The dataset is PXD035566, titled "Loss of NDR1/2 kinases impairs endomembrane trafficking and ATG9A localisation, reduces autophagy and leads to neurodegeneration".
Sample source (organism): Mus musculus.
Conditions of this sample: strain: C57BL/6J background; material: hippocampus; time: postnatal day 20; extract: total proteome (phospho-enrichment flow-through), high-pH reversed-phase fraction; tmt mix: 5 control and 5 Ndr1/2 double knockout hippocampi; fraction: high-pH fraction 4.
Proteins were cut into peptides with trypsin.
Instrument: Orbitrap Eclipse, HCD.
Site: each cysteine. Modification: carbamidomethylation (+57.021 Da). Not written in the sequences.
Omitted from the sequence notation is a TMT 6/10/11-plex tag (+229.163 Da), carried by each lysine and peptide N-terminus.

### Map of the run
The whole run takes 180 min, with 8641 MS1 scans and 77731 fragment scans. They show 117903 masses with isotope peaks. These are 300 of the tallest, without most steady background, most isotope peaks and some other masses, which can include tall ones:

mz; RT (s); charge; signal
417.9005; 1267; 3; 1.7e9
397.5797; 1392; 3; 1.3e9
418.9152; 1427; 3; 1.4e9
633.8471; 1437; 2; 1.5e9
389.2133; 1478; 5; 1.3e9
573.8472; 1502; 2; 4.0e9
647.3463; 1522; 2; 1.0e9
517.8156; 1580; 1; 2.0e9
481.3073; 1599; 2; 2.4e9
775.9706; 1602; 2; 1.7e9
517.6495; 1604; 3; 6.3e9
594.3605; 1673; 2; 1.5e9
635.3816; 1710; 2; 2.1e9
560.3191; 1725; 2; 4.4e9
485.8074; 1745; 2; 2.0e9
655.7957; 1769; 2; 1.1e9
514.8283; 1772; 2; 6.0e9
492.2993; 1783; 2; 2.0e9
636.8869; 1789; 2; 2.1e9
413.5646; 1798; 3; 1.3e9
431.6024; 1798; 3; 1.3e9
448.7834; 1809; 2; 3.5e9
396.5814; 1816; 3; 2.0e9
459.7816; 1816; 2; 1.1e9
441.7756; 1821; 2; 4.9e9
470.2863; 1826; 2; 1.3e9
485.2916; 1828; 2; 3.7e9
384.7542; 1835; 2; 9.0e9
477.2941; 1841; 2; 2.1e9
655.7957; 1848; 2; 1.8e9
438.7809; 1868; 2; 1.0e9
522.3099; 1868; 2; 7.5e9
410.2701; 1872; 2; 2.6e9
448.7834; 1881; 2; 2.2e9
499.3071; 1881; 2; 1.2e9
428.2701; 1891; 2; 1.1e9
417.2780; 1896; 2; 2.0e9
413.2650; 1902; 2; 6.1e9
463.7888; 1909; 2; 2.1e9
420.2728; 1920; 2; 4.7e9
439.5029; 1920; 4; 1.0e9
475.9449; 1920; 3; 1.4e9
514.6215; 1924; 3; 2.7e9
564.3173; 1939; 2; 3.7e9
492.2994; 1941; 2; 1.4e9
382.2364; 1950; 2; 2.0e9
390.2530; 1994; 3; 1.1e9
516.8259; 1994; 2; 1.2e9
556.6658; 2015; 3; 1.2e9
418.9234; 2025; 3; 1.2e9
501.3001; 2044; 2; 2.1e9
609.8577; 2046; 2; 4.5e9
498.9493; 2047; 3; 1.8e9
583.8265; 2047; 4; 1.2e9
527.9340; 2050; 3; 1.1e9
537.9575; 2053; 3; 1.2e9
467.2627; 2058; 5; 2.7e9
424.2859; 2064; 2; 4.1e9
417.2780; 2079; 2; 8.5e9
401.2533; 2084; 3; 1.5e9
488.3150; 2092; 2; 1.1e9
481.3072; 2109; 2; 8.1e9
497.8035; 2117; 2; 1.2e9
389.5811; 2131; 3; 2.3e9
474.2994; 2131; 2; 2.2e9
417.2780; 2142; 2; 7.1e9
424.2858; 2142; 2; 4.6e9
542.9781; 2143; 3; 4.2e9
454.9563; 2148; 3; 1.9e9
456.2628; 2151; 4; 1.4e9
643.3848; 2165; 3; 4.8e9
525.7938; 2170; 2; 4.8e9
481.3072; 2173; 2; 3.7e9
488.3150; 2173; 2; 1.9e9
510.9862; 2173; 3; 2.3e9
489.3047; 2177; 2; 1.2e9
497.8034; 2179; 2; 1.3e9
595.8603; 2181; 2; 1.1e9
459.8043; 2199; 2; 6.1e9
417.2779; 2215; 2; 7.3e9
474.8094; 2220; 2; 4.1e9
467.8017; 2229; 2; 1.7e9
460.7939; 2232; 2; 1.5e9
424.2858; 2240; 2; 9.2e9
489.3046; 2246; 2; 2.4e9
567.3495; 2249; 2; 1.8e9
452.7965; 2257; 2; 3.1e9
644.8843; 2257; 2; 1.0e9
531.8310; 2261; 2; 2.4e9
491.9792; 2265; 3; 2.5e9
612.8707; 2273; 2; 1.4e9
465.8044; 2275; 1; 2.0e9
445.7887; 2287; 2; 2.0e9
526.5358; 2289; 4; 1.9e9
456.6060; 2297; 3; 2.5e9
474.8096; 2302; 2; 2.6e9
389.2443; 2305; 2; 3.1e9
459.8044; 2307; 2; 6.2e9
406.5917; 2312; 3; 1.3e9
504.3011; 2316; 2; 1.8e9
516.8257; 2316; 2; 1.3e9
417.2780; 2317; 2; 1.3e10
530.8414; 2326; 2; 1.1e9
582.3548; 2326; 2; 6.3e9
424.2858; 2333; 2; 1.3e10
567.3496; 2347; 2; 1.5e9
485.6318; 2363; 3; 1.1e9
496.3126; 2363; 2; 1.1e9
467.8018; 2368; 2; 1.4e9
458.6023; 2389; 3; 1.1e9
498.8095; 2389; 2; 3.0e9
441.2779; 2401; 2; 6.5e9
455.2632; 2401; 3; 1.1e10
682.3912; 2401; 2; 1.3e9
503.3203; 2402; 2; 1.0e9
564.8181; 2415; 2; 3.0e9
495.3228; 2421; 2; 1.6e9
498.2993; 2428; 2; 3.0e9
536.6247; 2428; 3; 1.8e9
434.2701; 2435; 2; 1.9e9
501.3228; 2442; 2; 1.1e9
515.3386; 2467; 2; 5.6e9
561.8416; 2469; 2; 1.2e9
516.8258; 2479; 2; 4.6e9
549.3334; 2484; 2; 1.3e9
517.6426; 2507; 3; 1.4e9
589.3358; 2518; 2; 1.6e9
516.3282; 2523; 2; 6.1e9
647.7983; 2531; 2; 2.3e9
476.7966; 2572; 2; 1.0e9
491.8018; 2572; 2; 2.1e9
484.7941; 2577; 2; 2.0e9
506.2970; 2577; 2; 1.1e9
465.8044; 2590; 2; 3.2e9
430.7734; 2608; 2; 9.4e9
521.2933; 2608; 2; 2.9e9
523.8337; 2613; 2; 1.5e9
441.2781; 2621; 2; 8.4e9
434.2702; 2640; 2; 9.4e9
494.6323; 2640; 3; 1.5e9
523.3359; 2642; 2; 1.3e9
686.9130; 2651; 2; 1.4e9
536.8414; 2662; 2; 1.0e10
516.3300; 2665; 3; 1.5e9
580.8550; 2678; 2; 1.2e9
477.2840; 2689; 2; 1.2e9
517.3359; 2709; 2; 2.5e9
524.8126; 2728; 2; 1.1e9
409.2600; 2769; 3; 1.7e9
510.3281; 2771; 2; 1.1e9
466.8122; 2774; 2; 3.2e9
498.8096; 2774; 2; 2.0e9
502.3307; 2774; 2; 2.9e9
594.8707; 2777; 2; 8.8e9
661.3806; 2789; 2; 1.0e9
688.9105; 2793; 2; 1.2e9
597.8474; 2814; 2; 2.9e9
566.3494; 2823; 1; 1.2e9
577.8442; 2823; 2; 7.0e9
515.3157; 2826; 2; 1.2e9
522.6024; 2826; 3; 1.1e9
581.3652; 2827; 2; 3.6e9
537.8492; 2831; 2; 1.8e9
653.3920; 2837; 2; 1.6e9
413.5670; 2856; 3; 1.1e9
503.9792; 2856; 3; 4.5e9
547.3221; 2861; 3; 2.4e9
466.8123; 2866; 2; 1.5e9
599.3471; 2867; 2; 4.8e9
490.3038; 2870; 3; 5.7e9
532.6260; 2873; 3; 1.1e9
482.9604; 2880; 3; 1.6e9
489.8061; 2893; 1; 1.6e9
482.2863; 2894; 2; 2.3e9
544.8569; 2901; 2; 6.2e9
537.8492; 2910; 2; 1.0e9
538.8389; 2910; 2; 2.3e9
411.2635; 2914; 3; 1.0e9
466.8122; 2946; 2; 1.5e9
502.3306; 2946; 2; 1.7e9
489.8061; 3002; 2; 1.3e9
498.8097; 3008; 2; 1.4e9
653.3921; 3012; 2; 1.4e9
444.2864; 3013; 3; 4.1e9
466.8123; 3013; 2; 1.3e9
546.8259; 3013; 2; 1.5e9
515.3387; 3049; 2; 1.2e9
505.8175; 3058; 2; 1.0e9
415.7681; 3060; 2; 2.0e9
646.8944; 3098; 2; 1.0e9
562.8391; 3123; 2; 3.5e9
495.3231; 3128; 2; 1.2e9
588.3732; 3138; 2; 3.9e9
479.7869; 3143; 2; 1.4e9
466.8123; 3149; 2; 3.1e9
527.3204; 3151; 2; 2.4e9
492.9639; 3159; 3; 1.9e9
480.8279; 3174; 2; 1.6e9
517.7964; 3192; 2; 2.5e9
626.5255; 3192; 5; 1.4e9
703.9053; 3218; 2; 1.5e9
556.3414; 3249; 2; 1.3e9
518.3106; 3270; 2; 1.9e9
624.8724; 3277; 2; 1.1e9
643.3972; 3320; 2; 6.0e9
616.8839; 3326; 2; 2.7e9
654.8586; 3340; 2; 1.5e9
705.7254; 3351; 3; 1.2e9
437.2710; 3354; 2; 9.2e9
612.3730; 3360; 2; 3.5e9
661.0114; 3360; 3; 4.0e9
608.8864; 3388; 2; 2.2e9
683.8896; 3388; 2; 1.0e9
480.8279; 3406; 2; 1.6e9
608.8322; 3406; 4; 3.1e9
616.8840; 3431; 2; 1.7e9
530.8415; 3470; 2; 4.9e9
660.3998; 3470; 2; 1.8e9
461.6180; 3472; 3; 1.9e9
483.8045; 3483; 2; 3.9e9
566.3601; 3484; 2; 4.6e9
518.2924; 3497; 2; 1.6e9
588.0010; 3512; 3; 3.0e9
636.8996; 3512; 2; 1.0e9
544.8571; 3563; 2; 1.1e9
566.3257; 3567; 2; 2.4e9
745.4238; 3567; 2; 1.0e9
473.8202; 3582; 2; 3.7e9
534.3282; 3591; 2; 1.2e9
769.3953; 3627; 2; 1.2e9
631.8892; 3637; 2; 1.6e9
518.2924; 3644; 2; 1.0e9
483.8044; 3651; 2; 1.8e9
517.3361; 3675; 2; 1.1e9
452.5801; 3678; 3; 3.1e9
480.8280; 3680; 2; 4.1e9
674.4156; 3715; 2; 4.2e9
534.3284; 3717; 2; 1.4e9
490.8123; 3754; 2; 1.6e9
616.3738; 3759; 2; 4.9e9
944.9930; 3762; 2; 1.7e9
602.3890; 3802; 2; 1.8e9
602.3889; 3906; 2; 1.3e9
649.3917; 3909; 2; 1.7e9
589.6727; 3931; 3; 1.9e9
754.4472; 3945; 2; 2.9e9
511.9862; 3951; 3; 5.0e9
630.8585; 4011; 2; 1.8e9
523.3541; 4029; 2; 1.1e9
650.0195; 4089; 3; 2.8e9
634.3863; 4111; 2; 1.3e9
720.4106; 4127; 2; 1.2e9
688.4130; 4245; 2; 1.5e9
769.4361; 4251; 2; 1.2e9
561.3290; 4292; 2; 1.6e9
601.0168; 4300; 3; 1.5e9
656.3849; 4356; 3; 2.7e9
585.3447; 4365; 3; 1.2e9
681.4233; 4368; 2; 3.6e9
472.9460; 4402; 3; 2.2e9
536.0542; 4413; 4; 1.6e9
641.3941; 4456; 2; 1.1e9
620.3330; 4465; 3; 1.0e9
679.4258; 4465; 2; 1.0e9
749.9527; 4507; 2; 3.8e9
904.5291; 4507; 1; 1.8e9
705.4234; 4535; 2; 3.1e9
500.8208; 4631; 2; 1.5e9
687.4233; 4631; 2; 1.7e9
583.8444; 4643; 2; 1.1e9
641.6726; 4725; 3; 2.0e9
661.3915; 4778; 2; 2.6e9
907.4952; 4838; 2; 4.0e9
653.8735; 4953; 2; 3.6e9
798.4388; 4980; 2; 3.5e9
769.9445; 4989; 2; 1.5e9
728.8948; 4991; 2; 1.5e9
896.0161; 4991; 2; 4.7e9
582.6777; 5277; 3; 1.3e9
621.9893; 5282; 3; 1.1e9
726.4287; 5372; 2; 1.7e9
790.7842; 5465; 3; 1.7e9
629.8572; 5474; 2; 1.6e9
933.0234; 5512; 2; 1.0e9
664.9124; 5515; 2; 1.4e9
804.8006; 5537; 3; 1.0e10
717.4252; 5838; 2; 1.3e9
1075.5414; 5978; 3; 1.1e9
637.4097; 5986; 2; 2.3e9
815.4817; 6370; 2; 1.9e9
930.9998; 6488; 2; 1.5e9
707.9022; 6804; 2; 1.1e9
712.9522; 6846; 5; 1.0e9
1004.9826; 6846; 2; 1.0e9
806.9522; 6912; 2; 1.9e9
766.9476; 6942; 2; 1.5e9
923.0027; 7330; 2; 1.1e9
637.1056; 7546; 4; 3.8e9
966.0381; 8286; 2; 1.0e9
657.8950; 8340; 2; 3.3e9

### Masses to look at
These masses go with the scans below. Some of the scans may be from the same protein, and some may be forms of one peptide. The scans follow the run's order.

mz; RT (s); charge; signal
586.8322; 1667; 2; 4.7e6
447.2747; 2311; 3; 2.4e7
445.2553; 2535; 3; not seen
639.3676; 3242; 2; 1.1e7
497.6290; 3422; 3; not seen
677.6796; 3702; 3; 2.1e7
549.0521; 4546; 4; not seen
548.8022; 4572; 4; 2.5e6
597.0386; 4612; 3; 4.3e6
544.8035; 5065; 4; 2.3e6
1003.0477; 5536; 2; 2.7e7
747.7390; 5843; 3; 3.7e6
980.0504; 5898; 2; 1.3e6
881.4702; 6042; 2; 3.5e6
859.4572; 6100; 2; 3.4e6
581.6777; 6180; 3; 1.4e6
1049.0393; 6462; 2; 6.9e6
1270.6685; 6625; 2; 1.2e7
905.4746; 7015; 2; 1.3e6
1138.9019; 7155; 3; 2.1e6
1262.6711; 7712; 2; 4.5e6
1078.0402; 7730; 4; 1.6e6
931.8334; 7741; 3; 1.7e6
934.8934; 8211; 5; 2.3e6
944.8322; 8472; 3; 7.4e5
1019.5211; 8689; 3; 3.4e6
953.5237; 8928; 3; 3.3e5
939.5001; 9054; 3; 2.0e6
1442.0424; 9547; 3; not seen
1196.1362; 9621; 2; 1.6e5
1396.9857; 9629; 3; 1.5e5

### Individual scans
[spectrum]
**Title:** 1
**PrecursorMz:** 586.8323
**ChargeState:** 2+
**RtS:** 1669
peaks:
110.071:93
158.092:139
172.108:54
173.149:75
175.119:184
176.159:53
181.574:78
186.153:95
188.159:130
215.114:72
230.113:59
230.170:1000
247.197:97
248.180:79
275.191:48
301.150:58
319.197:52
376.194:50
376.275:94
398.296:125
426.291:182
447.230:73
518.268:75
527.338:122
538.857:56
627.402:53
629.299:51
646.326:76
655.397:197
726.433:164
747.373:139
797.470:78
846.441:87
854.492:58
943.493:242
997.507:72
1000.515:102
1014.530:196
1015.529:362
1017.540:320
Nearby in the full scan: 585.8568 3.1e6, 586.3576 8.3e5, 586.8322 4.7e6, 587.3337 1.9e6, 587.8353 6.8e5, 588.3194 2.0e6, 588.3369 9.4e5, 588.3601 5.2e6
Annotation:
  158.092 y1-NH3
  175.119 y1
  215.114 y2-NH3
  230.170 cleaved tag
  301.150 int(TQA)
  376.194 y4
  398.296 a2
  426.291 b2
  447.230 y5
  518.268 y6
  527.338 b3
  627.402 a4
  629.299 y7-NH3
  646.326 y7
  655.397 b4
  726.433 b5
  747.373 y8
  797.470 b6
  846.441 y9
  854.492 b7
Possible sequences: {"PVTQAAGSGR": 0.99}
Protein: Phosphatidylinositol 4,5-bisphosphate 5-phosphatase A (Inpp5j, P59644)

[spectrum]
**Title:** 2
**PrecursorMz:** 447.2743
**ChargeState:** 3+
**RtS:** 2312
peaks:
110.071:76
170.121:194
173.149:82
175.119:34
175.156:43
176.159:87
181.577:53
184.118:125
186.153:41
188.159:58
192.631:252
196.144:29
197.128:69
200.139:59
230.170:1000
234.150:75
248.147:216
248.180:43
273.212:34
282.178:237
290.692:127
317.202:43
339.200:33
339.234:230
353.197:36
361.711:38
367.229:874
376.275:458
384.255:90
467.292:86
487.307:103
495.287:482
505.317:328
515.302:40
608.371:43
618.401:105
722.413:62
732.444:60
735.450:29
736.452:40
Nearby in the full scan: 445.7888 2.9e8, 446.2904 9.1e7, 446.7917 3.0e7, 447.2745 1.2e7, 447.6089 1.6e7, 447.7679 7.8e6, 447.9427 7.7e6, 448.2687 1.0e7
Annotation:
  110.071 Imm-H
  184.118 b1^2
  230.170 cleaved tag
  248.147 b2^2
  339.234 a1
  353.197 b4-NH3^2
  361.711 b4^2
  367.229 b1
  376.275 y1
  467.292 a2
  487.307 y2-H2O
  495.287 b2
  505.317 y2
  608.371 b3
  618.401 y3
  722.413 b4
  732.444 y4
Possible sequences: {"HQINIEK": 0.99}
Protein: Syntaxin-17 (Stx17, Q9D0I4)

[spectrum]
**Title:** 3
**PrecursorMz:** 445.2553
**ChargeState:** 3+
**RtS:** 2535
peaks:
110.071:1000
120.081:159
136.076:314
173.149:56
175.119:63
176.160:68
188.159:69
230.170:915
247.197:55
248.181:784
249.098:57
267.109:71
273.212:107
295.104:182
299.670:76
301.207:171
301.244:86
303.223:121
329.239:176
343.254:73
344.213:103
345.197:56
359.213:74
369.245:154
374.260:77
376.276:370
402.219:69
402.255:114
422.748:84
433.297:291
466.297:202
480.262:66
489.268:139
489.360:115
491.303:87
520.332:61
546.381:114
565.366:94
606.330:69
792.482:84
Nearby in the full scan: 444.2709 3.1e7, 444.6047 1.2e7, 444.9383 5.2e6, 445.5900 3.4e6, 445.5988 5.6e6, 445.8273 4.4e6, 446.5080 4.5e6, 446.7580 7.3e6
Annotation: none
Possible sequences: not identified

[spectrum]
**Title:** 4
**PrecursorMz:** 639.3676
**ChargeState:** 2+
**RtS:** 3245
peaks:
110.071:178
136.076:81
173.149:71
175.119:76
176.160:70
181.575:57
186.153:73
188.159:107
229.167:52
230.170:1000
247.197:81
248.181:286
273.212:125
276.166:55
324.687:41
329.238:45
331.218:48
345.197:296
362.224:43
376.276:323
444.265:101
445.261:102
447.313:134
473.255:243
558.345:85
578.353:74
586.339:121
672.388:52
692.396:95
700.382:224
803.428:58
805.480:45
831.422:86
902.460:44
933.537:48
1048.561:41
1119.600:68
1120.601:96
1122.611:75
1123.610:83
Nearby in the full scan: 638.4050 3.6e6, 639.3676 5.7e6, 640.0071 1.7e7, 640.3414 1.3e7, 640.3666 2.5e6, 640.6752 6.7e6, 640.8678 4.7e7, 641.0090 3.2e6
Annotation:
  230.170 cleaved tag
  345.197 b1
  376.276 y1
  445.261 a2
  447.313 y2
  473.255 b2
  558.345 a3
  578.353 y3
  586.339 b3
  672.388 a4
  692.396 y4
  700.382 b4
  803.428 a5
  805.480 y5
  831.422 b5
  902.460 b6
  933.537 y6
Possible sequences: {"DQLNMAK": 0.99}
Protein: Phosphatidylinositol 4,5-bisphosphate 5-phosphatase A (Inpp5j, P59644)

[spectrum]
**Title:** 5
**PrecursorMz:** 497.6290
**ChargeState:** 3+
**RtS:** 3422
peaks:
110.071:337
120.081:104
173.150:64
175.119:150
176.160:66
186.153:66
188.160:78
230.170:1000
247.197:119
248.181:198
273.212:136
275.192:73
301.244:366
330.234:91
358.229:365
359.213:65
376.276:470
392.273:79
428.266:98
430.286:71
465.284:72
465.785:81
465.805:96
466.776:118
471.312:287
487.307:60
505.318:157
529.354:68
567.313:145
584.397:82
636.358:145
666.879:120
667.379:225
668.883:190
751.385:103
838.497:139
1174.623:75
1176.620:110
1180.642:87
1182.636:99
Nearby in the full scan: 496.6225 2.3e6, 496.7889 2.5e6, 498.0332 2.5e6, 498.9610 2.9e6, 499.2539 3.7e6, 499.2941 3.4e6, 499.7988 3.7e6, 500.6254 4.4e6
Annotation:
  230.170 cleaved tag
  330.234 a1
  358.229 b1
  376.276 y1
  428.266 b5^2
  471.312 b2
  487.307 y2-H2O
  505.318 y2
  584.397 b3
  636.358 y3
  751.385 y4
  838.497 b5-NH3
Possible sequences: {"QIIRDMEK": 0.95}
Protein: WW domain-binding protein 11 (Wbp11, Q923D5)

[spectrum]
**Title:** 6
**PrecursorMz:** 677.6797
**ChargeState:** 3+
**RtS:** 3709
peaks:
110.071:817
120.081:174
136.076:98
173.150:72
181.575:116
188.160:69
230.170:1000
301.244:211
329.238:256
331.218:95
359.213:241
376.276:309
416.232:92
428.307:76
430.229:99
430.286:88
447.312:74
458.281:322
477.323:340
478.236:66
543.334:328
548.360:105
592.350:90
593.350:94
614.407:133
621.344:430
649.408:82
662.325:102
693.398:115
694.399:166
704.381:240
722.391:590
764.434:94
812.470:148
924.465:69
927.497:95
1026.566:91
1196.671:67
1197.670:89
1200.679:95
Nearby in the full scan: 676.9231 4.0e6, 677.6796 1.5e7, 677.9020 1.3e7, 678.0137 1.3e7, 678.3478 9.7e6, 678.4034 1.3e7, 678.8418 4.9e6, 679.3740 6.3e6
Annotation:
  110.071 Imm-H
  120.081 Imm-F
  136.076 Imm-Y
  230.170 cleaved tag
  331.218 a1
  359.213 b1
  376.276 y1
  430.229 b5^2
  430.286 a2
  458.281 b2
  477.323 y2
  592.350 y3
  593.350 a3
  621.344 b3
  693.398 y4
  694.399 a4
  704.381 b4-H2O
  722.391 b4
  764.434 y5
  924.465 y6
Possible sequences: {"EVYTHFTCATDTK": 0.99}
Protein: Guanine nucleotide-binding protein G(i) subunit alpha-3 (Gnai3, Q9DC51)
Probable second peptide in the scan: VVDYTTAK, 2+, precursor 677.90. Ions: b2 428.307, y2 447.312, b3 543.334, y3 548.360, y4 649.408, y5 812.470, y6 927.497, y7 1026.566

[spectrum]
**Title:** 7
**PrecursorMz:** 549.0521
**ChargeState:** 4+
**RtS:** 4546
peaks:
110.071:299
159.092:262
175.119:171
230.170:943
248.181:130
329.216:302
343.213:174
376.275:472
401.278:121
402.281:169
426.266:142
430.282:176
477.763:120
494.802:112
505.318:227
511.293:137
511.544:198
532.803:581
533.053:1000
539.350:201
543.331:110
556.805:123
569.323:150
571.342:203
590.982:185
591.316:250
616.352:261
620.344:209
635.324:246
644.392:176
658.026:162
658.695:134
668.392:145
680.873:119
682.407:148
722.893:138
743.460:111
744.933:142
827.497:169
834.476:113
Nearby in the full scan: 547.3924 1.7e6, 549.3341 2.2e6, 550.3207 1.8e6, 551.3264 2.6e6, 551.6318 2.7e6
Annotation:
  159.092 Imm-W
  230.170 cleaved tag
  343.213 b4^2
  376.275 y1
  426.266 b2-NH3
  430.282 y5^2
  494.802 y6^2
  532.803 parent-CH4SO^4
  533.053 parent-CH4SO^4 iso1
  539.350 b3-NH3
  616.352 y8^2
  644.392 y3-NH3
  668.392 b4-NH3
  680.873 y9^2
  743.460 y4-NH3
Possible sequences: {"RGLEM[+15.9949]EGWEVVERK via the M+1 peak": 0.85}
Protein: DnaJ homolog subfamily C member 11 (Dnajc11, Q5U458)

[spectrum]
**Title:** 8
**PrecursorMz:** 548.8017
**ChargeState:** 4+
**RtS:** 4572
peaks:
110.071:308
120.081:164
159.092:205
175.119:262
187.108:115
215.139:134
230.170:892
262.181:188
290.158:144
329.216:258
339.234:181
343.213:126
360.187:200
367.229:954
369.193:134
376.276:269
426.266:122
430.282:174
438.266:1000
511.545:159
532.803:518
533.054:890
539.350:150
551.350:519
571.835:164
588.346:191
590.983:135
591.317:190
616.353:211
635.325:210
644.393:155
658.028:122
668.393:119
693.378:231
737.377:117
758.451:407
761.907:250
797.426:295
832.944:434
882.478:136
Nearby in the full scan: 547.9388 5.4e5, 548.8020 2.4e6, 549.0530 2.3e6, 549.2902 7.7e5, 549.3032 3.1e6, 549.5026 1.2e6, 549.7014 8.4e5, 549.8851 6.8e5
Annotation:
  159.092 Imm-W
  230.170 cleaved tag
  343.213 b4^2
  376.276 y1
  426.266 b2-NH3
  430.282 y5^2
  532.803 parent-CH4SO^4
  533.054 parent-CH4SO^4 iso1
  539.350 b3-NH3
  616.353 y8^2
  644.393 y3-NH3
  668.393 b4-NH3
Possible sequences: {"RGLEM[+15.9949]EGWEVVERK": 0.90}
Protein: DnaJ homolog subfamily C member 11 (Dnajc11, Q5U458)

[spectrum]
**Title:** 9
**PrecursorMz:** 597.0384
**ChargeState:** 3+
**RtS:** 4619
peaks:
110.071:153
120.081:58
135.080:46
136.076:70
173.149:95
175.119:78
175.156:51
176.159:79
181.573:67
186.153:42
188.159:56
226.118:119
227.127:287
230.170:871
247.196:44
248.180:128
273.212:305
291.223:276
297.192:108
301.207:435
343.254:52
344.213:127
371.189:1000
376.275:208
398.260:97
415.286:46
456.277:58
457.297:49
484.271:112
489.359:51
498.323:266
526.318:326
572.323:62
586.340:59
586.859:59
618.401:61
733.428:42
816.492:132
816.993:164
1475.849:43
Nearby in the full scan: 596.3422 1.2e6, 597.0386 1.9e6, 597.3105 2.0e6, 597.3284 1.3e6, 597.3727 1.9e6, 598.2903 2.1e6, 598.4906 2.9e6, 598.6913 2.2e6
Annotation:
  230.170 cleaved tag
  344.213 b1
  376.275 y1
  457.297 b2
  489.359 y2
  586.340 b3
  618.401 y3
  733.428 y4
Possible sequences: {"NIEIKDELK": 0.90}
Protein: UPF0461 protein C5orf24 homolog (Q80X32)

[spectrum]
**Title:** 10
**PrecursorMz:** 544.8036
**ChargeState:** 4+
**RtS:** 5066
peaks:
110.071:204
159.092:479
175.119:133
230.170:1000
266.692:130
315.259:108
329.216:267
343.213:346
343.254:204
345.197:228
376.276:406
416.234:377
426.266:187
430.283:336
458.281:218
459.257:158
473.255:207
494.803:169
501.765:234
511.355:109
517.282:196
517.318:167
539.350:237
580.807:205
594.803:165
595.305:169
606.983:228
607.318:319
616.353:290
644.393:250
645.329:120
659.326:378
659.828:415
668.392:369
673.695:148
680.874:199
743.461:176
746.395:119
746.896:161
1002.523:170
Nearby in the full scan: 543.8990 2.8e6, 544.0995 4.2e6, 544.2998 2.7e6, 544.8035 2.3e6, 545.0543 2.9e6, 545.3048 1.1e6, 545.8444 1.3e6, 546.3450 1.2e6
Against scan 8, this peptide measures about 15.99 Da lighter. Recurring here: that scan's b4^2, y1, y5^2 and y8^2.
Annotation:
  159.092 Imm-W
  230.170 cleaved tag
  266.692 y2^2
  343.213 b4^2
  376.276 y1
  426.266 b2-NH3
  430.283 y5^2
  473.255 b6^2
  494.803 y6^2
  501.765 b7^2
  539.350 b3-NH3
  594.803 b8^2
  595.305 b8^2 iso1
  616.353 y8^2
  644.393 y3-NH3
  659.326 b9^2
  659.828 b9^2 iso1
  668.392 b4-NH3
  680.874 y9^2
  743.461 y4-NH3
  746.395 y10^2
  746.896 y10^2 iso1
  1002.523 b7
Possible sequences: {"RGLEMEGWEVVERK": 0.99}
Protein: DnaJ homolog subfamily C member 11 (Dnajc11, Q5U458)

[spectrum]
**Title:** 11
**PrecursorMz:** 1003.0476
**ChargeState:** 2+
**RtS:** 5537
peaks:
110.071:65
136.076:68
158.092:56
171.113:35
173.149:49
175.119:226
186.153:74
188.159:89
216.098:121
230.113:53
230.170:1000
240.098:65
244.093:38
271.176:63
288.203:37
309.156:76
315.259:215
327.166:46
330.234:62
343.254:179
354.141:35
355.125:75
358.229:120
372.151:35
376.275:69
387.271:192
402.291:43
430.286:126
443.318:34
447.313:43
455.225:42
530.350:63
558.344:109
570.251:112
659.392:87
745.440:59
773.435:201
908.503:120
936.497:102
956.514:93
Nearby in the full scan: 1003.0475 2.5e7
Annotation:
  136.076 Imm-Y
  158.092 y1-NH3
  175.119 y1
  216.098 int(SQ)
  230.113 int(QT)
  230.170 cleaved tag
  244.093 int(QD)
  271.176 y2-NH3
  288.203 y2
  309.156 int(PTQ-H2O)
  315.259 a1
  327.166 int(PTQ)
  343.254 b1
  372.151 int(QQD)
  387.271 y3
  402.291 a2
  430.286 b2
  455.225 int(PTQQ)
  530.350 a3
  558.344 b3
  570.251 int(PTQQD)
  659.392 b4
  745.440 a5
  773.435 b5
  908.503 a6
  936.497 b6
  956.514 y8
Possible sequences: {"ISQTNYIPTQQDVLR": 0.99}
Protein: Guanine nucleotide-binding protein G(i) subunit alpha-3 (Gnai3, Q9DC51)

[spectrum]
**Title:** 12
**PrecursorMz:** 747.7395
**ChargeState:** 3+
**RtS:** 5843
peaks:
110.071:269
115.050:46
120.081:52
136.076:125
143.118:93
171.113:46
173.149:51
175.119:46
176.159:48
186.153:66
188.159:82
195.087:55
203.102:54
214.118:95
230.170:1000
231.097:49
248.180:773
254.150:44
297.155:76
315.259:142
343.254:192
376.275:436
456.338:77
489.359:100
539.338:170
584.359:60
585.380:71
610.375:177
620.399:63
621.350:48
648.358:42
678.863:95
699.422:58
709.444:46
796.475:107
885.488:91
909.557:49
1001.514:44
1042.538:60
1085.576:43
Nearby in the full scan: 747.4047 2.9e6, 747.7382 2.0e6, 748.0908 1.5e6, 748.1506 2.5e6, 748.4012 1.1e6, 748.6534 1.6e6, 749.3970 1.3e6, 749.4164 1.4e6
Annotation: none
Possible sequences: no confident match

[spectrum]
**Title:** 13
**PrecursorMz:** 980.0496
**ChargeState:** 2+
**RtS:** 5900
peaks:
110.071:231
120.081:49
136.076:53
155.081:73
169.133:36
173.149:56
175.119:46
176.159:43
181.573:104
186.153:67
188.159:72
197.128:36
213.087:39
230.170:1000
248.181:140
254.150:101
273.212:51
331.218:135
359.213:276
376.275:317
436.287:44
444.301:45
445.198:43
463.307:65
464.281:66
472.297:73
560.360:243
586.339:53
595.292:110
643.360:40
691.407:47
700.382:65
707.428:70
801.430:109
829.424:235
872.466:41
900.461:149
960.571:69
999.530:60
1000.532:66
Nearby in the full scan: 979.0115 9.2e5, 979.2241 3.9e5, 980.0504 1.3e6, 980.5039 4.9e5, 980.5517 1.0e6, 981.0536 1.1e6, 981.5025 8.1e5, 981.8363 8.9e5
Annotation:
  120.081 Imm-F
  155.081 int(PG)
  169.133 int(VP-CO)
  197.128 int(VP)
  230.170 cleaved tag
  254.150 int(VPG)
  331.218 a1
  359.213 b1
  376.275 y1
  444.301 a2
  463.307 y2
  472.297 b2
  560.360 y3
  586.339 b3
  643.360 b4
  700.382 b5
  707.428 y4
  801.430 a6
  829.424 b6
  872.466 a7
  900.461 b7
  960.571 y7
  999.530 b8
  1000.532 b8 iso1
Possible sequences: {"ELNGGEAVPGVFPSK": 0.99}
Protein: RNA polymerase II subunit A C-terminal domain phosphatase (Ctdp1, Q7TSG2)

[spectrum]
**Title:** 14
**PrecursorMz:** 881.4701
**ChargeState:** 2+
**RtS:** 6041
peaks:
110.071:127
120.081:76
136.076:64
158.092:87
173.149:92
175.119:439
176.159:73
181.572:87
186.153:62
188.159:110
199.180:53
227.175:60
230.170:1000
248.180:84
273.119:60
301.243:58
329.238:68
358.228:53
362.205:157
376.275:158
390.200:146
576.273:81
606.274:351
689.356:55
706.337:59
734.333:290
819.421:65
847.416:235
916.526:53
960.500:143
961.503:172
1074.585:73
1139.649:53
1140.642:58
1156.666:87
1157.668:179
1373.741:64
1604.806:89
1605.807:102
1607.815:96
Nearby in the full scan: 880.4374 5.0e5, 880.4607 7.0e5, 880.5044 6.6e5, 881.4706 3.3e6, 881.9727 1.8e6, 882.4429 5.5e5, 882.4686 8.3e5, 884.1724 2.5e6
Annotation:
  158.092 y1-NH3
  175.119 y1
  199.180 int(LL-CO)
  227.175 int(LL)
  230.170 cleaved tag
  273.119 y2-NH3
  362.205 a1
  390.200 b1
  576.273 y5
  606.274 b3
  689.356 y6
  706.337 a4
  734.333 b4
  819.421 a5
  847.416 b5
  960.500 b6
  961.503 b6 iso1
  1139.649 y10-NH3
  1156.666 y10
Possible sequences: {"CTDQLLLLGQTDR": 0.99}
Protein: WD repeat-containing protein 11 (Wdr11, Q8K1X1)

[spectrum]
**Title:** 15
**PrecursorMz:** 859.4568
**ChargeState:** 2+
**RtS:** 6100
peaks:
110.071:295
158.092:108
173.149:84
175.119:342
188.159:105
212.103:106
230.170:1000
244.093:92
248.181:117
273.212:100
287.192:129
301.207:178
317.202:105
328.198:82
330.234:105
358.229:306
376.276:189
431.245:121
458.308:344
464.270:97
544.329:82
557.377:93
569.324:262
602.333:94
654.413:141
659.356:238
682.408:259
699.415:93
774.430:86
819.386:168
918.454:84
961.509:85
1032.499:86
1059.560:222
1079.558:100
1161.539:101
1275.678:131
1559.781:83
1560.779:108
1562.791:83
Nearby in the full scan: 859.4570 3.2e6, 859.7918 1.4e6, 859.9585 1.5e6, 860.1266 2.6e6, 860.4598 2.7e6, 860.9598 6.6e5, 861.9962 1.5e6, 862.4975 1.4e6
Annotation:
  158.092 y1-NH3
  175.119 y1
  230.170 cleaved tag
  317.202 b1
  328.198 y3-NH3
  431.245 b2
  458.308 y4
  544.329 b3
  557.377 y5
  659.356 b4
  819.386 b5
  918.454 b6
  1032.499 b7
  1059.560 y9
  1161.539 b8
Possible sequences: {"SNLDCVNEVIGIR": 0.99}
Protein: Serine/threonine-protein phosphatase 2A 65 kDa regulatory subunit A alpha isoform (Ppp2r1a, Q76MZ3) (or a close relative)

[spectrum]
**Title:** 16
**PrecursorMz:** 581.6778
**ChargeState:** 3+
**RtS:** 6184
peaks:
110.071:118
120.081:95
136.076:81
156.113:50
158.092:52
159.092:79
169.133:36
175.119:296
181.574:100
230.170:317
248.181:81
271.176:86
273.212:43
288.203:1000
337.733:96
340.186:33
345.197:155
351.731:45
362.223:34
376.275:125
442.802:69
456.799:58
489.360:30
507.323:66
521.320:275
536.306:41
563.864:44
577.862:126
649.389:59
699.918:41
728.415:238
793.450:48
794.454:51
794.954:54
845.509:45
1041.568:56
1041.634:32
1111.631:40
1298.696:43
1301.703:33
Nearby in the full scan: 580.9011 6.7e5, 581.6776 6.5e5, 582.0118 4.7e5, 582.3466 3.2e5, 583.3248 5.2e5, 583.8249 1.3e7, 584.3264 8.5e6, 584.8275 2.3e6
Annotation:
  158.092 y1-NH3
  159.092 Imm-W
  175.119 y1
  230.170 cleaved tag
  271.176 y2-NH3
  288.203 y2
  340.186 int(PLE)
  345.197 b1
  351.731 b2^2
  456.799 b4^2
  521.320 b5^2
  577.862 b6^2
  699.918 y9^2
  728.415 b8^2
  1041.568 y8
  1041.634 b5
Possible sequences: {"DKPLELWDIR": 0.99}
Protein: WD repeat-containing protein 11 (Wdr11, Q8K1X1)

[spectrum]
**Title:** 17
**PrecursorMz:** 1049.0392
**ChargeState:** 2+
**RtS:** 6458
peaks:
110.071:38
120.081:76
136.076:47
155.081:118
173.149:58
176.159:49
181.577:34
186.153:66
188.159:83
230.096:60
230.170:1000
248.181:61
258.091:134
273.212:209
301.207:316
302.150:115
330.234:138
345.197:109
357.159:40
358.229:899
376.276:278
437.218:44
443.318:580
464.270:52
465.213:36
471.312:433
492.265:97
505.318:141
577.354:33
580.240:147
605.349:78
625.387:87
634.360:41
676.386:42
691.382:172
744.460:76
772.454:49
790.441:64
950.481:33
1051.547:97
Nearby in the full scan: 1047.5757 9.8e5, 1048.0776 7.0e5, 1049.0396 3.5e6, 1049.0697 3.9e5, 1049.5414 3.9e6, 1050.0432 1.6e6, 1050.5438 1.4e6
Annotation:
  120.081 Imm-F
  136.076 Imm-Y
  155.081 int(PG)
  230.096 int(PC-CO)
  230.170 cleaved tag
  258.091 int(PC)
  273.212 a1
  301.207 b1
  302.150 int(PGF)
  330.234 a2
  357.159 int(PCV)
  358.229 b2
  376.276 y1
  443.318 a3
  465.213 int(PGFY)
  471.312 b3
  505.318 y2
  580.240 int(PGFYD)
  625.387 b5
  634.360 y3
  691.382 y4
  744.460 a6
  772.454 b6
  950.481 y6
Possible sequences: {"AGLPGFYDPCVGEEK": 0.99}
Protein: DnaJ homolog subfamily C member 11 (Dnajc11, Q5U458)

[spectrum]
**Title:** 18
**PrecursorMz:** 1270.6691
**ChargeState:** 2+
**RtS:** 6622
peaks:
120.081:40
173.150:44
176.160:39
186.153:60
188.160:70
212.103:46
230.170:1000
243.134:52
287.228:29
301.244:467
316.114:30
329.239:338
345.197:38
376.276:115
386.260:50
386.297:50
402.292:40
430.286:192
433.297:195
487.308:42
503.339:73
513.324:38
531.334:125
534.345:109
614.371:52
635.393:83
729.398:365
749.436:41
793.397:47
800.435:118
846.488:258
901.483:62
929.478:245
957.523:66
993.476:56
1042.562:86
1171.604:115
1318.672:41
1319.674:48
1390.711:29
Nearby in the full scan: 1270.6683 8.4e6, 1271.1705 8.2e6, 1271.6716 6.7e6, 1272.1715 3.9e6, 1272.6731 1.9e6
Annotation:
  120.081 Imm-F
  212.103 int(PN)
  230.170 cleaved tag
  243.134 int(EL)
  301.244 a1
  316.114 int(DAE)
  329.239 b1
  376.276 y1
  402.292 a2
  430.286 b2
  433.297 y2
  503.339 a3
  513.324 b3-H2O
  531.334 b3
  534.345 y3
  614.371 b4-CH4SO
  635.393 y4
  729.398 b5-CH4SO
  749.436 y5
  793.397 b5
  800.435 b6-CH4SO
  846.488 y6
  929.478 b7-CH4SO
  957.523 y7-NH3
  993.476 b7
  1042.562 b8-CH4SO
  1171.604 b9-CH4SO
  1318.672 b10-CH4SO
  1319.674 b10-CH4SO iso1
Possible sequences: {"VTTM[+15.9949]DAELEFAIQPNTTGK": 0.99}
Protein: Radixin (Rdx, P26043) (or a close relative)

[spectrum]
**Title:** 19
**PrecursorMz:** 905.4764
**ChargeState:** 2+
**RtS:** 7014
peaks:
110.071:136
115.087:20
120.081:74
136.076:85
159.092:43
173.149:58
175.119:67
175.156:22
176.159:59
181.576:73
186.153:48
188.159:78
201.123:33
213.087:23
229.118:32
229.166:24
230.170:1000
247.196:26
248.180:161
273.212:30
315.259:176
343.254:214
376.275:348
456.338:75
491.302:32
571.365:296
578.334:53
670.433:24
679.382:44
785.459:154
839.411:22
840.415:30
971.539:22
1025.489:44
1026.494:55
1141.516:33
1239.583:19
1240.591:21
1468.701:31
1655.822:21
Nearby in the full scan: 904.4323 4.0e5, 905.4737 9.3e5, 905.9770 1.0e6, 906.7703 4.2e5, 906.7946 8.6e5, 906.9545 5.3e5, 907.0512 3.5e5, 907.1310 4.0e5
Annotation:
  159.092 Imm-W
  201.123 int(LD-CO)
  229.118 int(LD)
  230.170 cleaved tag
  315.259 a1
  343.254 b1
  376.275 y1
  456.338 b2
  491.302 y2
  571.365 b3
  578.334 y3
  670.433 b4
  679.382 y4
  785.459 b5
  839.411 y5
  971.539 b6
  1025.489 y6
  1026.494 y6 iso1
  1239.583 y8
  1240.591 y8 iso1
Possible sequences: {"ILDVDWCTSDK": 0.99}
Protein: WD repeat-containing protein 11 (Wdr11, Q8K1X1)

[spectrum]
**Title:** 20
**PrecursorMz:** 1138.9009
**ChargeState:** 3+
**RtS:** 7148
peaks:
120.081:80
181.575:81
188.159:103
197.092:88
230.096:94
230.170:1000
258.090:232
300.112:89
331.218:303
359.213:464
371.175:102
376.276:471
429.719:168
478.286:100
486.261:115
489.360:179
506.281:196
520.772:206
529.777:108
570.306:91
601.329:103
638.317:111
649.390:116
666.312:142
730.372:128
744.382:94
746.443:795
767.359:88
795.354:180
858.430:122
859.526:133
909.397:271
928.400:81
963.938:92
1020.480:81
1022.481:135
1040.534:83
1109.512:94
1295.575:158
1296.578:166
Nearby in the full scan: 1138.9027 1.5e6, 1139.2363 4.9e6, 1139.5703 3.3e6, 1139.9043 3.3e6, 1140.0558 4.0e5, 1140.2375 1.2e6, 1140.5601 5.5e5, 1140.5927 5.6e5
Annotation:
  120.081 Imm-F
  230.096 int(PC-CO)
  230.170 cleaved tag
  258.090 int(PC)
  331.218 a1
  359.213 b1
  371.175 int(LPC)
  376.276 y1
  478.286 a2
  489.360 y2
  506.281 b2
  638.317 a3
  649.390 y3
  666.312 b3
  746.443 y4
  767.359 a4
  795.354 b4
  859.526 y5
  909.397 b5
  1022.481 b6
  1109.512 b7
  1295.575 b9
  1296.578 b9 iso1
Possible sequences: {"EFCENLSADCRENVIM[+15.9949]TQILPCIK": 0.99}
Protein: Serine/threonine-protein phosphatase 2A 65 kDa regulatory subunit A alpha isoform (Ppp2r1a, Q76MZ3)

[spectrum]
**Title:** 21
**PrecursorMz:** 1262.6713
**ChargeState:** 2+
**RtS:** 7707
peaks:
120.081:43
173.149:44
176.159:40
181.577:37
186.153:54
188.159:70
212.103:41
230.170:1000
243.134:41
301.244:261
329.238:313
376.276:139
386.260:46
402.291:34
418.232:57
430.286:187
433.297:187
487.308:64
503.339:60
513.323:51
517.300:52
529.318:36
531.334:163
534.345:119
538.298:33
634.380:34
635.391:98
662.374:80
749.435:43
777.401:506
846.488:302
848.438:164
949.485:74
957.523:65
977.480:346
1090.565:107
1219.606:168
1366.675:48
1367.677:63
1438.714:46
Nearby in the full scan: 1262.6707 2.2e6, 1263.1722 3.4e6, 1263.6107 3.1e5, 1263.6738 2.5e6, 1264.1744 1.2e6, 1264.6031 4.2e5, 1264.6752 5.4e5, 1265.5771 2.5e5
Compared with scan 18, the neutral mass is about 16.00 Da lighter. The peaks in common include scan 18's b2, b3, y1, y2, y3, y4, y5 and y6. Moved by the same mass: that scan's b5 to 777.401, b7 to 977.480.
Annotation:
  120.081 Imm-F
  212.103 int(PN)
  230.170 cleaved tag
  243.134 int(EL)
  301.244 a1
  329.238 b1
  376.276 y1
  402.291 a2
  430.286 b2
  433.297 y2
  503.339 a3
  513.323 b3-H2O
  531.334 b3
  534.345 y3
  634.380 a4
  635.391 y4
  662.374 b4
  749.435 y5
  777.401 b5
  846.488 y6
  848.438 b6
  949.485 a7
  957.523 y7-NH3
  977.480 b7
  1090.565 b8
  1219.606 b9
  1366.675 b10
  1367.677 b10 iso1
Possible sequences: {"VTTMDAELEFAIQPNTTGK": 0.99}
Protein: Radixin (Rdx, P26043) (or a close relative)

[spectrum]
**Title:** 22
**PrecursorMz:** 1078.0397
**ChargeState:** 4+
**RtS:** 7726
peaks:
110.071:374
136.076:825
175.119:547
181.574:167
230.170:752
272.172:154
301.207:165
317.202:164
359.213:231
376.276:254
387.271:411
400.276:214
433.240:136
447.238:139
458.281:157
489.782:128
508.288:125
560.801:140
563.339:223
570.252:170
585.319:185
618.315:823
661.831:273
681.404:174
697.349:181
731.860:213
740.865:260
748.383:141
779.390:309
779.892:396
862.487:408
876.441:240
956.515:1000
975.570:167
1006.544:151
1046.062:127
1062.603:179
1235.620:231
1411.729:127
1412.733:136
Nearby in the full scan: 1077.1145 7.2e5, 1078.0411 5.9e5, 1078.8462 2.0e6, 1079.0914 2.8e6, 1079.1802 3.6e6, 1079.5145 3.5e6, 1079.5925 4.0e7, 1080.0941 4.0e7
Annotation:
  136.076 Imm-Y
  175.119 y1
  230.170 cleaved tag
  317.202 b1
  387.271 y3
  447.238 b5^2
  560.801 b7^2
  570.252 int(PTQQD)
  585.319 b3-NH3
  618.315 b8^2
  661.831 b9^2
  697.349 b10^2
  731.860 b11-H2O^2
  740.865 b11^2
  748.383 b4-NH3
  779.892 y13-NH3^2
  876.441 b5-NH3
  956.515 y8
  1006.544 b6
  1235.620 b8
Possible sequences: {"SREYQLNDSASYYLNDLDRISQTNYIPTQQDVLR via the M+1 peak": 0.90}
Protein: Guanine nucleotide-binding protein G(i) subunit alpha-3 (Gnai3, Q9DC51)

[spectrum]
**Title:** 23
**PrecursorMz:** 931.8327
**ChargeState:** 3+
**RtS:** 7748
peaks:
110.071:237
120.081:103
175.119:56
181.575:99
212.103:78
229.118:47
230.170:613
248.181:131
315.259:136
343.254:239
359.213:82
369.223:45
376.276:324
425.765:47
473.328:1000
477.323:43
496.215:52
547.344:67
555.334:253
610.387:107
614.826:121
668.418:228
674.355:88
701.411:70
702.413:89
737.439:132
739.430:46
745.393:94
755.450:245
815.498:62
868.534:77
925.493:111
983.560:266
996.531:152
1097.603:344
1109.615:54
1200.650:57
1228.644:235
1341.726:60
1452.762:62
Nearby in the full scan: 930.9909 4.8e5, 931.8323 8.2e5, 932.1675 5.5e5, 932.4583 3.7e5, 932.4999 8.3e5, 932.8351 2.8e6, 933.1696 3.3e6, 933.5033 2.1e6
Annotation:
  110.071 Imm-H
  229.118 int(DL)
  230.170 cleaved tag
  315.259 a1
  343.254 b1
  376.276 y1
  473.328 y2
  555.334 b3
  610.387 y3
  668.418 b4
  737.439 b5-H2O
  739.430 y4
  755.450 b5
  868.534 b6
  925.493 y6
  983.560 b7
  996.531 y7
  1097.603 b8
  1109.615 y8
  1200.650 a9
  1228.644 b9
  1341.726 b10
  1452.762 y12
Possible sequences: {"LPDLSLDNMIGQSAIAGEEHPK": 0.99}
Protein: WD repeat-containing protein 11 (Wdr11, Q8K1X1)

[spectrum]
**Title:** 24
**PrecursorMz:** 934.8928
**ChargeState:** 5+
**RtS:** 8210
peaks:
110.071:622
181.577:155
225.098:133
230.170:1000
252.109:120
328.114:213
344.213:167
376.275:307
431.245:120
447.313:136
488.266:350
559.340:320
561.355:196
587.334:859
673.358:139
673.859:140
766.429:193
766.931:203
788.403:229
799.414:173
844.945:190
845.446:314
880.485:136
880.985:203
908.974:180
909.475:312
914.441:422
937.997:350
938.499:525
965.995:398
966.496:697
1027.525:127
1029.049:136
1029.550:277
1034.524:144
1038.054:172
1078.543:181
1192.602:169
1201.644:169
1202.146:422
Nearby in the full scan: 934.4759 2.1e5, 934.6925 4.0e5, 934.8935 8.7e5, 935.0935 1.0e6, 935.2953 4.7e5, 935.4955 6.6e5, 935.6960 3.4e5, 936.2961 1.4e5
Annotation: none
Possible sequences: no reliable match

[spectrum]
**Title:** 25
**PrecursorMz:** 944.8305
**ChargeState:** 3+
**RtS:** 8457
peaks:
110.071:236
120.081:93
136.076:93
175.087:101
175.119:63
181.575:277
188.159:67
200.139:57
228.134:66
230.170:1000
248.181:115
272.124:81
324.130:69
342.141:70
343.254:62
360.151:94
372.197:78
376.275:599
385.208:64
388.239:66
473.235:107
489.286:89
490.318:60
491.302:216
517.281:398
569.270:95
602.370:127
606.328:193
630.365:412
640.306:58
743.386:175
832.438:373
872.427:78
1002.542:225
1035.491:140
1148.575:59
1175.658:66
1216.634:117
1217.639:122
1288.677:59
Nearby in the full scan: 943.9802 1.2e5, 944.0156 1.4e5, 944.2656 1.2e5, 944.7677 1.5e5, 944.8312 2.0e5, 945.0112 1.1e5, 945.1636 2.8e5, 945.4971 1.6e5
Annotation:
  110.071 Imm-H
  136.076 Imm-Y
  200.139 int(LN-CO)
  228.134 int(LN)
  230.170 cleaved tag
  272.124 int(GVD)
  372.197 y4^2
  376.275 y1
  385.208 int(LGVD)
  388.239 b2
  489.286 a3
  491.302 y2
  517.281 b3
  602.370 a4
  606.328 y3
  630.365 b4
  743.386 y4
  832.438 b5
  872.427 y5
  1002.542 b7
  1035.491 y6
  1148.575 y7
  1216.634 b9
  1217.639 b9 iso1
Possible sequences: {"GTELW[+15.9949]LGVDALGLNIYEHDDK": 0.90}
Protein: Radixin (Rdx, P26043)

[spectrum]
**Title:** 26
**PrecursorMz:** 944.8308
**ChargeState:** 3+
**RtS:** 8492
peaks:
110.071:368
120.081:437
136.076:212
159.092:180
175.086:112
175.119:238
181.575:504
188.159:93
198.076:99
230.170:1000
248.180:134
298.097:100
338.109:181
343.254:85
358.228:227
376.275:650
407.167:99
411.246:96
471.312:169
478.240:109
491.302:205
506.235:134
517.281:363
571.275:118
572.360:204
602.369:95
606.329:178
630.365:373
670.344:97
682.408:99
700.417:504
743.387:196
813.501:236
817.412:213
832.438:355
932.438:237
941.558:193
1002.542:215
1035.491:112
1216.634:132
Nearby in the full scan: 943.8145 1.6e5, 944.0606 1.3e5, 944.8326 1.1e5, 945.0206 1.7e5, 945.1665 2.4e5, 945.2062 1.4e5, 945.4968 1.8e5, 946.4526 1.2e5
Same precursor as scan 25. Recurring here: scan 25's b5, b7, b9, y1, y2, y3, y4 and y6.
Annotation:
  110.071 Imm-H
  136.076 Imm-Y
  159.092 Imm-W
  230.170 cleaved tag
  376.275 y1
  491.302 y2
  517.281 b3
  602.369 a4
  606.329 y3
  630.365 b4
  743.387 y4
  832.438 b5
  1002.542 b7
  1035.491 y6
  1216.634 b9
Possible sequences: {"GTELW[+15.9949]LGVDALGLNIYEHDDK": 0.90}
Protein: Radixin (Rdx, P26043)

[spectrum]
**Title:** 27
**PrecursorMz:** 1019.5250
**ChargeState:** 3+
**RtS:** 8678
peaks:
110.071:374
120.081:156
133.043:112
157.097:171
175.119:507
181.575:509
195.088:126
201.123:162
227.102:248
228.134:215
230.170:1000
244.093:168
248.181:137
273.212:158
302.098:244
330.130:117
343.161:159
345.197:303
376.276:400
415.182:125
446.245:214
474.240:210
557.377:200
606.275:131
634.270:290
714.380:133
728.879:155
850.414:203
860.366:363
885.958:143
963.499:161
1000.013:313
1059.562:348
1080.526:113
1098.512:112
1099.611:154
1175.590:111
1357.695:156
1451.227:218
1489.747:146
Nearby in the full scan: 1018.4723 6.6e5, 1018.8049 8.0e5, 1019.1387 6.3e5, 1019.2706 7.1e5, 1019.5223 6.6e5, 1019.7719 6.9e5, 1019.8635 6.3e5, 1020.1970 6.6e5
Compared with scan 15, this peptide measures about 1338.65 Da heavier. Recurring here: that scan's y1, y5 and y9.
Annotation:
  133.043 Imm-C(cam)
  175.119 y1
  230.170 cleaved tag
  343.161 int(NLD)
  345.197 b1
  446.245 a2
  474.240 b2
  557.377 y5
  606.275 a3
  634.270 b3
  860.366 b5
  1059.562 y9
  1098.512 b7-NH3
Possible sequences: {"DECPEVRLNIISNLDCVNEVIGIR": 0.90}
Protein: Serine/threonine-protein phosphatase 2A 65 kDa regulatory subunit A alpha isoform (Ppp2r1a, Q76MZ3) (or a close relative)

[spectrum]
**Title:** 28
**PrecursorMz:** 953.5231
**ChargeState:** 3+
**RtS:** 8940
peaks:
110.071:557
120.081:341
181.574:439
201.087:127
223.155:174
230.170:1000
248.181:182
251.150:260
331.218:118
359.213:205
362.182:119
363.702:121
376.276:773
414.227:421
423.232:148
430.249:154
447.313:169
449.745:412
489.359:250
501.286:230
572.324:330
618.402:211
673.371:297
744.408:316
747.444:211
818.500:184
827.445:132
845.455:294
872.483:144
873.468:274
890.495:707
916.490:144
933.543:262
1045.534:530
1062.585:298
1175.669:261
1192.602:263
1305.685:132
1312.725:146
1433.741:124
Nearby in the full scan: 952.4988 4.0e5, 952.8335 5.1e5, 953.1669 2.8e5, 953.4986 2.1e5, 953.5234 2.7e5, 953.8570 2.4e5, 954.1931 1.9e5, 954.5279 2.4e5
Annotation:
  110.071 Imm-H
  120.081 Imm-F
  201.087 int(AE)
  223.155 int(LH-CO)
  230.170 cleaved tag
  251.150 int(LH)
  331.218 a1
  359.213 b1
  376.276 y1
  430.249 b2
  489.359 y2
  501.286 b3
  572.324 b4
  618.402 y3
  673.371 b5
  744.408 b6
  747.444 y4
  827.445 b7-H2O
  845.455 b7
  916.490 b8
  933.543 y6
  1045.534 b9
  1062.585 y7
  1175.669 y8
  1192.602 b10
  1305.685 b11
  1312.725 y9
  1433.741 b12
Possible sequences: {"EAAATATAEFLQLHLESVEELK": 0.99}
Protein: Syntaxin-17 (Stx17, Q9D0I4)

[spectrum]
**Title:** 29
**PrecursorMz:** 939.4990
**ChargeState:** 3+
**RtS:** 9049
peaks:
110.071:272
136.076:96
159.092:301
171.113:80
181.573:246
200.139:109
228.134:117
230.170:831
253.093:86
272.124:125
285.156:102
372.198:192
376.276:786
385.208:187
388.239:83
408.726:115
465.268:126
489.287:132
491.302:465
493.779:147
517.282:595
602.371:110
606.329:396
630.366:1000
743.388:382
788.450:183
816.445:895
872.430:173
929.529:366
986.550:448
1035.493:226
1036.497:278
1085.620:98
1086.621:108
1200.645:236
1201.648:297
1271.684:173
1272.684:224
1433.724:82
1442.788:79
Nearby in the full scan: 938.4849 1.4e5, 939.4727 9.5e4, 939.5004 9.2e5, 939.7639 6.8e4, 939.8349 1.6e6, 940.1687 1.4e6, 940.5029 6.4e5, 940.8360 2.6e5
Compared with scan 25, this peptide measures about 15.99 Da lighter. The peaks in common include that scan's b4, y1, y2, y3, y4, y4^2, y5 and y6. Moved by the same mass: scan 25's b5 to 816.445, b7 to 986.550, b9 to 1200.645.
Annotation:
  110.071 Imm-H
  136.076 Imm-Y
  159.092 Imm-W
  171.113 int(LG)
  200.139 int(LN-CO)
  228.134 int(LN)
  230.170 cleaved tag
  253.093 int(HD)
  272.124 int(GVD)
  285.156 int(GLN)
  372.198 y4^2
  376.276 y1
  385.208 int(LGVD)
  388.239 b2
  489.287 a3
  491.302 y2
  517.282 b3
  602.371 a4
  606.329 y3
  630.366 b4
  743.388 y4
  788.450 a5
  816.445 b5
  872.430 y5
  929.529 b6
  986.550 b7
  1035.493 y6
  1036.497 y6 iso1
  1085.620 b8
  1086.621 b8 iso1
  1200.645 b9
  1201.648 b9 iso1
  1271.684 b10
  1272.684 b10 iso1
Possible sequences: {"GTELWLGVDALGLNIYEHDDK": 0.99}
Protein: Radixin (Rdx, P26043)

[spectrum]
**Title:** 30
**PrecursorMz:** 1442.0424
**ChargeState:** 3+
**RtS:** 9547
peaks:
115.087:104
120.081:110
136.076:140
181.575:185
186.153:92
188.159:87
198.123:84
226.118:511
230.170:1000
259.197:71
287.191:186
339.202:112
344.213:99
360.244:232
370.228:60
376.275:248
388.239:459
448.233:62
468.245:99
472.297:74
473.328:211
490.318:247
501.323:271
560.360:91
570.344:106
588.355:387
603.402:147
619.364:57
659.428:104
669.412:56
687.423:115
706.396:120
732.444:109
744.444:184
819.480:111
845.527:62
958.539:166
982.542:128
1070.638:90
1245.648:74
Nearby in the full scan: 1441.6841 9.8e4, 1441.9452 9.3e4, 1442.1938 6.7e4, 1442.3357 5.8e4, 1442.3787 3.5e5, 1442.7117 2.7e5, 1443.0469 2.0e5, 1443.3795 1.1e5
Annotation:
  120.081 Imm-F
  136.076 Imm-Y
  198.123 int(PQ-CO)
  226.118 int(PQ)
  230.170 cleaved tag
  259.197 a1
  287.191 b1
  339.202 int(PQI)
  360.244 a2
  370.228 b2-H2O
  376.275 y1
  388.239 b2
  468.245 int(PQIE)
  473.328 a3
  490.318 y2
  501.323 b3
  560.360 a4
  570.344 b4-H2O
  588.355 b4
  603.402 y3
  659.428 a5
  669.412 b5-H2O
  687.423 b5
  732.444 y4
  744.444 b6
  845.527 y5
  958.539 b8
  1070.638 y7
  1245.648 b11
Possible sequences: {"GTISVGVDATDLFDRYDEEYEDVSGSGFPQIEINK": 0.90}
Protein: DnaJ homolog subfamily C member 11 (Dnajc11, Q5U458)

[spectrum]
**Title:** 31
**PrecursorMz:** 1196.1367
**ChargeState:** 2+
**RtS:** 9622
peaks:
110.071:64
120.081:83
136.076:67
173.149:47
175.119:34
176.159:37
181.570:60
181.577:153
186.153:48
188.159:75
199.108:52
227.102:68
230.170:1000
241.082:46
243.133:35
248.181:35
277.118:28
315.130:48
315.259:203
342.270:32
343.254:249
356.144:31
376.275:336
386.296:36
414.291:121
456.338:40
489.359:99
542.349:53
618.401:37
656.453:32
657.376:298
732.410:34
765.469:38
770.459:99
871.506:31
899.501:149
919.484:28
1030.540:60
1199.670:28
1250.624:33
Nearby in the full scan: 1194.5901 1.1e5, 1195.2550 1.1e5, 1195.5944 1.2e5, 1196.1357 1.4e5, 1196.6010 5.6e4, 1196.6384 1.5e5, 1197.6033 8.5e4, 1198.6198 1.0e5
Annotation:
  120.081 Imm-F
  136.076 Imm-Y
  230.170 cleaved tag
  243.133 int(LE)
  277.118 int(FE)
  315.130 int(AQD)
  315.259 a1
  343.254 b1
  376.275 y1
  386.296 a2
  414.291 b2
  489.359 y2
  542.349 b3
  618.401 y3
  657.376 b4
  765.469 y4
  770.459 b5
  871.506 a6
  899.501 b6
  1030.540 b7
  1250.624 b9
Possible sequences: {"IAQDLEMYGVNYFEIK": 0.99}
Protein: Radixin (Rdx, P26043)

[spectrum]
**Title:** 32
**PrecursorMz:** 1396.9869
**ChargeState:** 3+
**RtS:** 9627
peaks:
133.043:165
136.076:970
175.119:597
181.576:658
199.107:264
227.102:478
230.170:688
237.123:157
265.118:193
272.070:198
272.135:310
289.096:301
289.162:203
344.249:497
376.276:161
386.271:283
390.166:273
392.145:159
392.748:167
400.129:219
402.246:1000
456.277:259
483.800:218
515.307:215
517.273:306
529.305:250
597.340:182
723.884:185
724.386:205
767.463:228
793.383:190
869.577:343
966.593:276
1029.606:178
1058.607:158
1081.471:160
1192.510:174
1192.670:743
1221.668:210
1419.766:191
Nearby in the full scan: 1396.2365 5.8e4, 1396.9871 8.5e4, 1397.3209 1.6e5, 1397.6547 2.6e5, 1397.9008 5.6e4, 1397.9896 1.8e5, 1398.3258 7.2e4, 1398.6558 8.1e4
Annotation:
  133.043 Imm-C(cam)
  136.076 Imm-Y
  175.119 y1
  199.107 int(PE-CO)
  227.102 int(PE)
  230.170 cleaved tag
  237.123 int(YT-CO)
  265.118 int(YT)
  272.135 y2-NH3
  289.096 int(QC)
  289.162 y2
  386.271 b1
  390.166 int(YPE)
  392.145 int(FED)
  392.748 b5^2
  402.246 y3
  456.277 b2-NH3
  517.273 y4
  529.305 b7^2
  723.884 b10^2
  724.386 b10^2 iso1
  767.463 b5-NH3
  793.383 y6
  1081.471 y8
  1192.510 y9-NH3
Possible sequences: {"RSPLTICYPEYTGSNTYEEAAAYIQCQFEDLNR": 0.90}
Protein: Guanine nucleotide-binding protein G(i) subunit alpha-3 (Gnai3, Q9DC51)

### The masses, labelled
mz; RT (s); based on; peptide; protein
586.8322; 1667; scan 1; PVTQAAGSGR; Inpp5j
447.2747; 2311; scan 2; HQINIEK; Stx17
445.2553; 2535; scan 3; unknown; -
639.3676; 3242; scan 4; DQLNMAK; Inpp5j
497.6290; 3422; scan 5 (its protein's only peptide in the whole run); QIIRDMEK; Wbp11 (rests on one peptide)
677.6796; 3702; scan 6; EVYTHFTCATDTK; Gnai3
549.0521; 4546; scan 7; RGLEM[+15.9949]EGWEVVERK via the M+1 peak; Dnajc11
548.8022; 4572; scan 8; RGLEM[+15.9949]EGWEVVERK; Dnajc11
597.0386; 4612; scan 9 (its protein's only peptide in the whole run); NIEIKDELK; UPF0461 protein C5orf24 homolog (Q80X32) (rests on one peptide)
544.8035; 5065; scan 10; RGLEMEGWEVVERK; Dnajc11
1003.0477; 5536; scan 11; ISQTNYIPTQQDVLR; Gnai3
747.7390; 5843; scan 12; unknown; -
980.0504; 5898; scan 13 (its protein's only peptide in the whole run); ELNGGEAVPGVFPSK; Ctdp1 (rests on one peptide)
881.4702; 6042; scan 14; CTDQLLLLGQTDR; Wdr11
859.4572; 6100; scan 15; SNLDCVNEVIGIR; Ppp2r1a (or a close relative)
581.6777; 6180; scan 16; DKPLELWDIR; Wdr11
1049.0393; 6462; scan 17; AGLPGFYDPCVGEEK; Dnajc11
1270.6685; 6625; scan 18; VTTM[+15.9949]DAELEFAIQPNTTGK; Rdx (or a close relative)
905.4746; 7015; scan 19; ILDVDWCTSDK; Wdr11
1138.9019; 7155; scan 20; EFCENLSADCRENVIM[+15.9949]TQILPCIK; Ppp2r1a
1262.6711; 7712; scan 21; VTTMDAELEFAIQPNTTGK; Rdx (or a close relative)
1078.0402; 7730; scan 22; SREYQLNDSASYYLNDLDRISQTNYIPTQQDVLR via the M+1 peak; Gnai3
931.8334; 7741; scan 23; LPDLSLDNMIGQSAIAGEEHPK; Wdr11
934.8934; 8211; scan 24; unknown; -
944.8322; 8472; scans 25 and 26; GTELW[+15.9949]LGVDALGLNIYEHDDK; Rdx
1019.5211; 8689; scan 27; DECPEVRLNIISNLDCVNEVIGIR; Ppp2r1a (or a close relative)
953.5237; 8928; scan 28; EAAATATAEFLQLHLESVEELK; Stx17
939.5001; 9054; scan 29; GTELWLGVDALGLNIYEHDDK; Rdx
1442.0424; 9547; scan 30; GTISVGVDATDLFDRYDEEYEDVSGSGFPQIEINK; Dnajc11
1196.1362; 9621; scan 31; IAQDLEMYGVNYFEIK; Rdx
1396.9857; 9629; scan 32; RSPLTICYPEYTGSNTYEEAAAYIQCQFEDLNR; Gnai3

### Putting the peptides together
- Scans 1 and 4: 2 peptides of Phosphatidylinositol 4,5-bisphosphate 5-phosphatase A (Inpp5j, P59644). These scans cover residues 374-383 and 629-635 of its 1003 residues.
- Scans 2 and 28: 2 peptides of Syntaxin-17 (Stx17, Q9D0I4). These scans cover residues 35-41 and 96-117 of its 301 residues.
- Scans 6, 11, 22 and 32: 4 peptides of Guanine nucleotide-binding protein G(i) subunit alpha-3 (Gnai3, Q9DC51). These scans cover residues 143-176, 280-312 and 318-330 of its 354 residues.
- Scans 7, 8, 10, 17 and 30: 3 peptides of DnaJ homolog subfamily C member 11 (Dnajc11, Q5U458). These scans cover residues 84-97, 127-161 and 509-523 of its 559 residues.
- Scans 14, 16, 19 and 23: 4 peptides of WD repeat-containing protein 11 (Wdr11, Q8K1X1). These scans cover residues 421-442, 588-597, 797-807 and 999-1011 of its 1223 residues.
- Scans 15, 20 and 27: 3 peptides of Serine/threonine-protein phosphatase 2A 65 kDa regulatory subunit A alpha isoform (Ppp2r1a, Q76MZ3). These scans cover residues 308-331 and 375-398 of its 589 residues. 2 of the peptides could also come from a close relative.
- Scans 18, 21, 25, 26, 29 and 31: 3 peptides of Radixin (Rdx, P26043). These scans cover residues 9-27, 194-209 and 213-233 of its 583 residues. 1 of the peptides could also come from a close relative.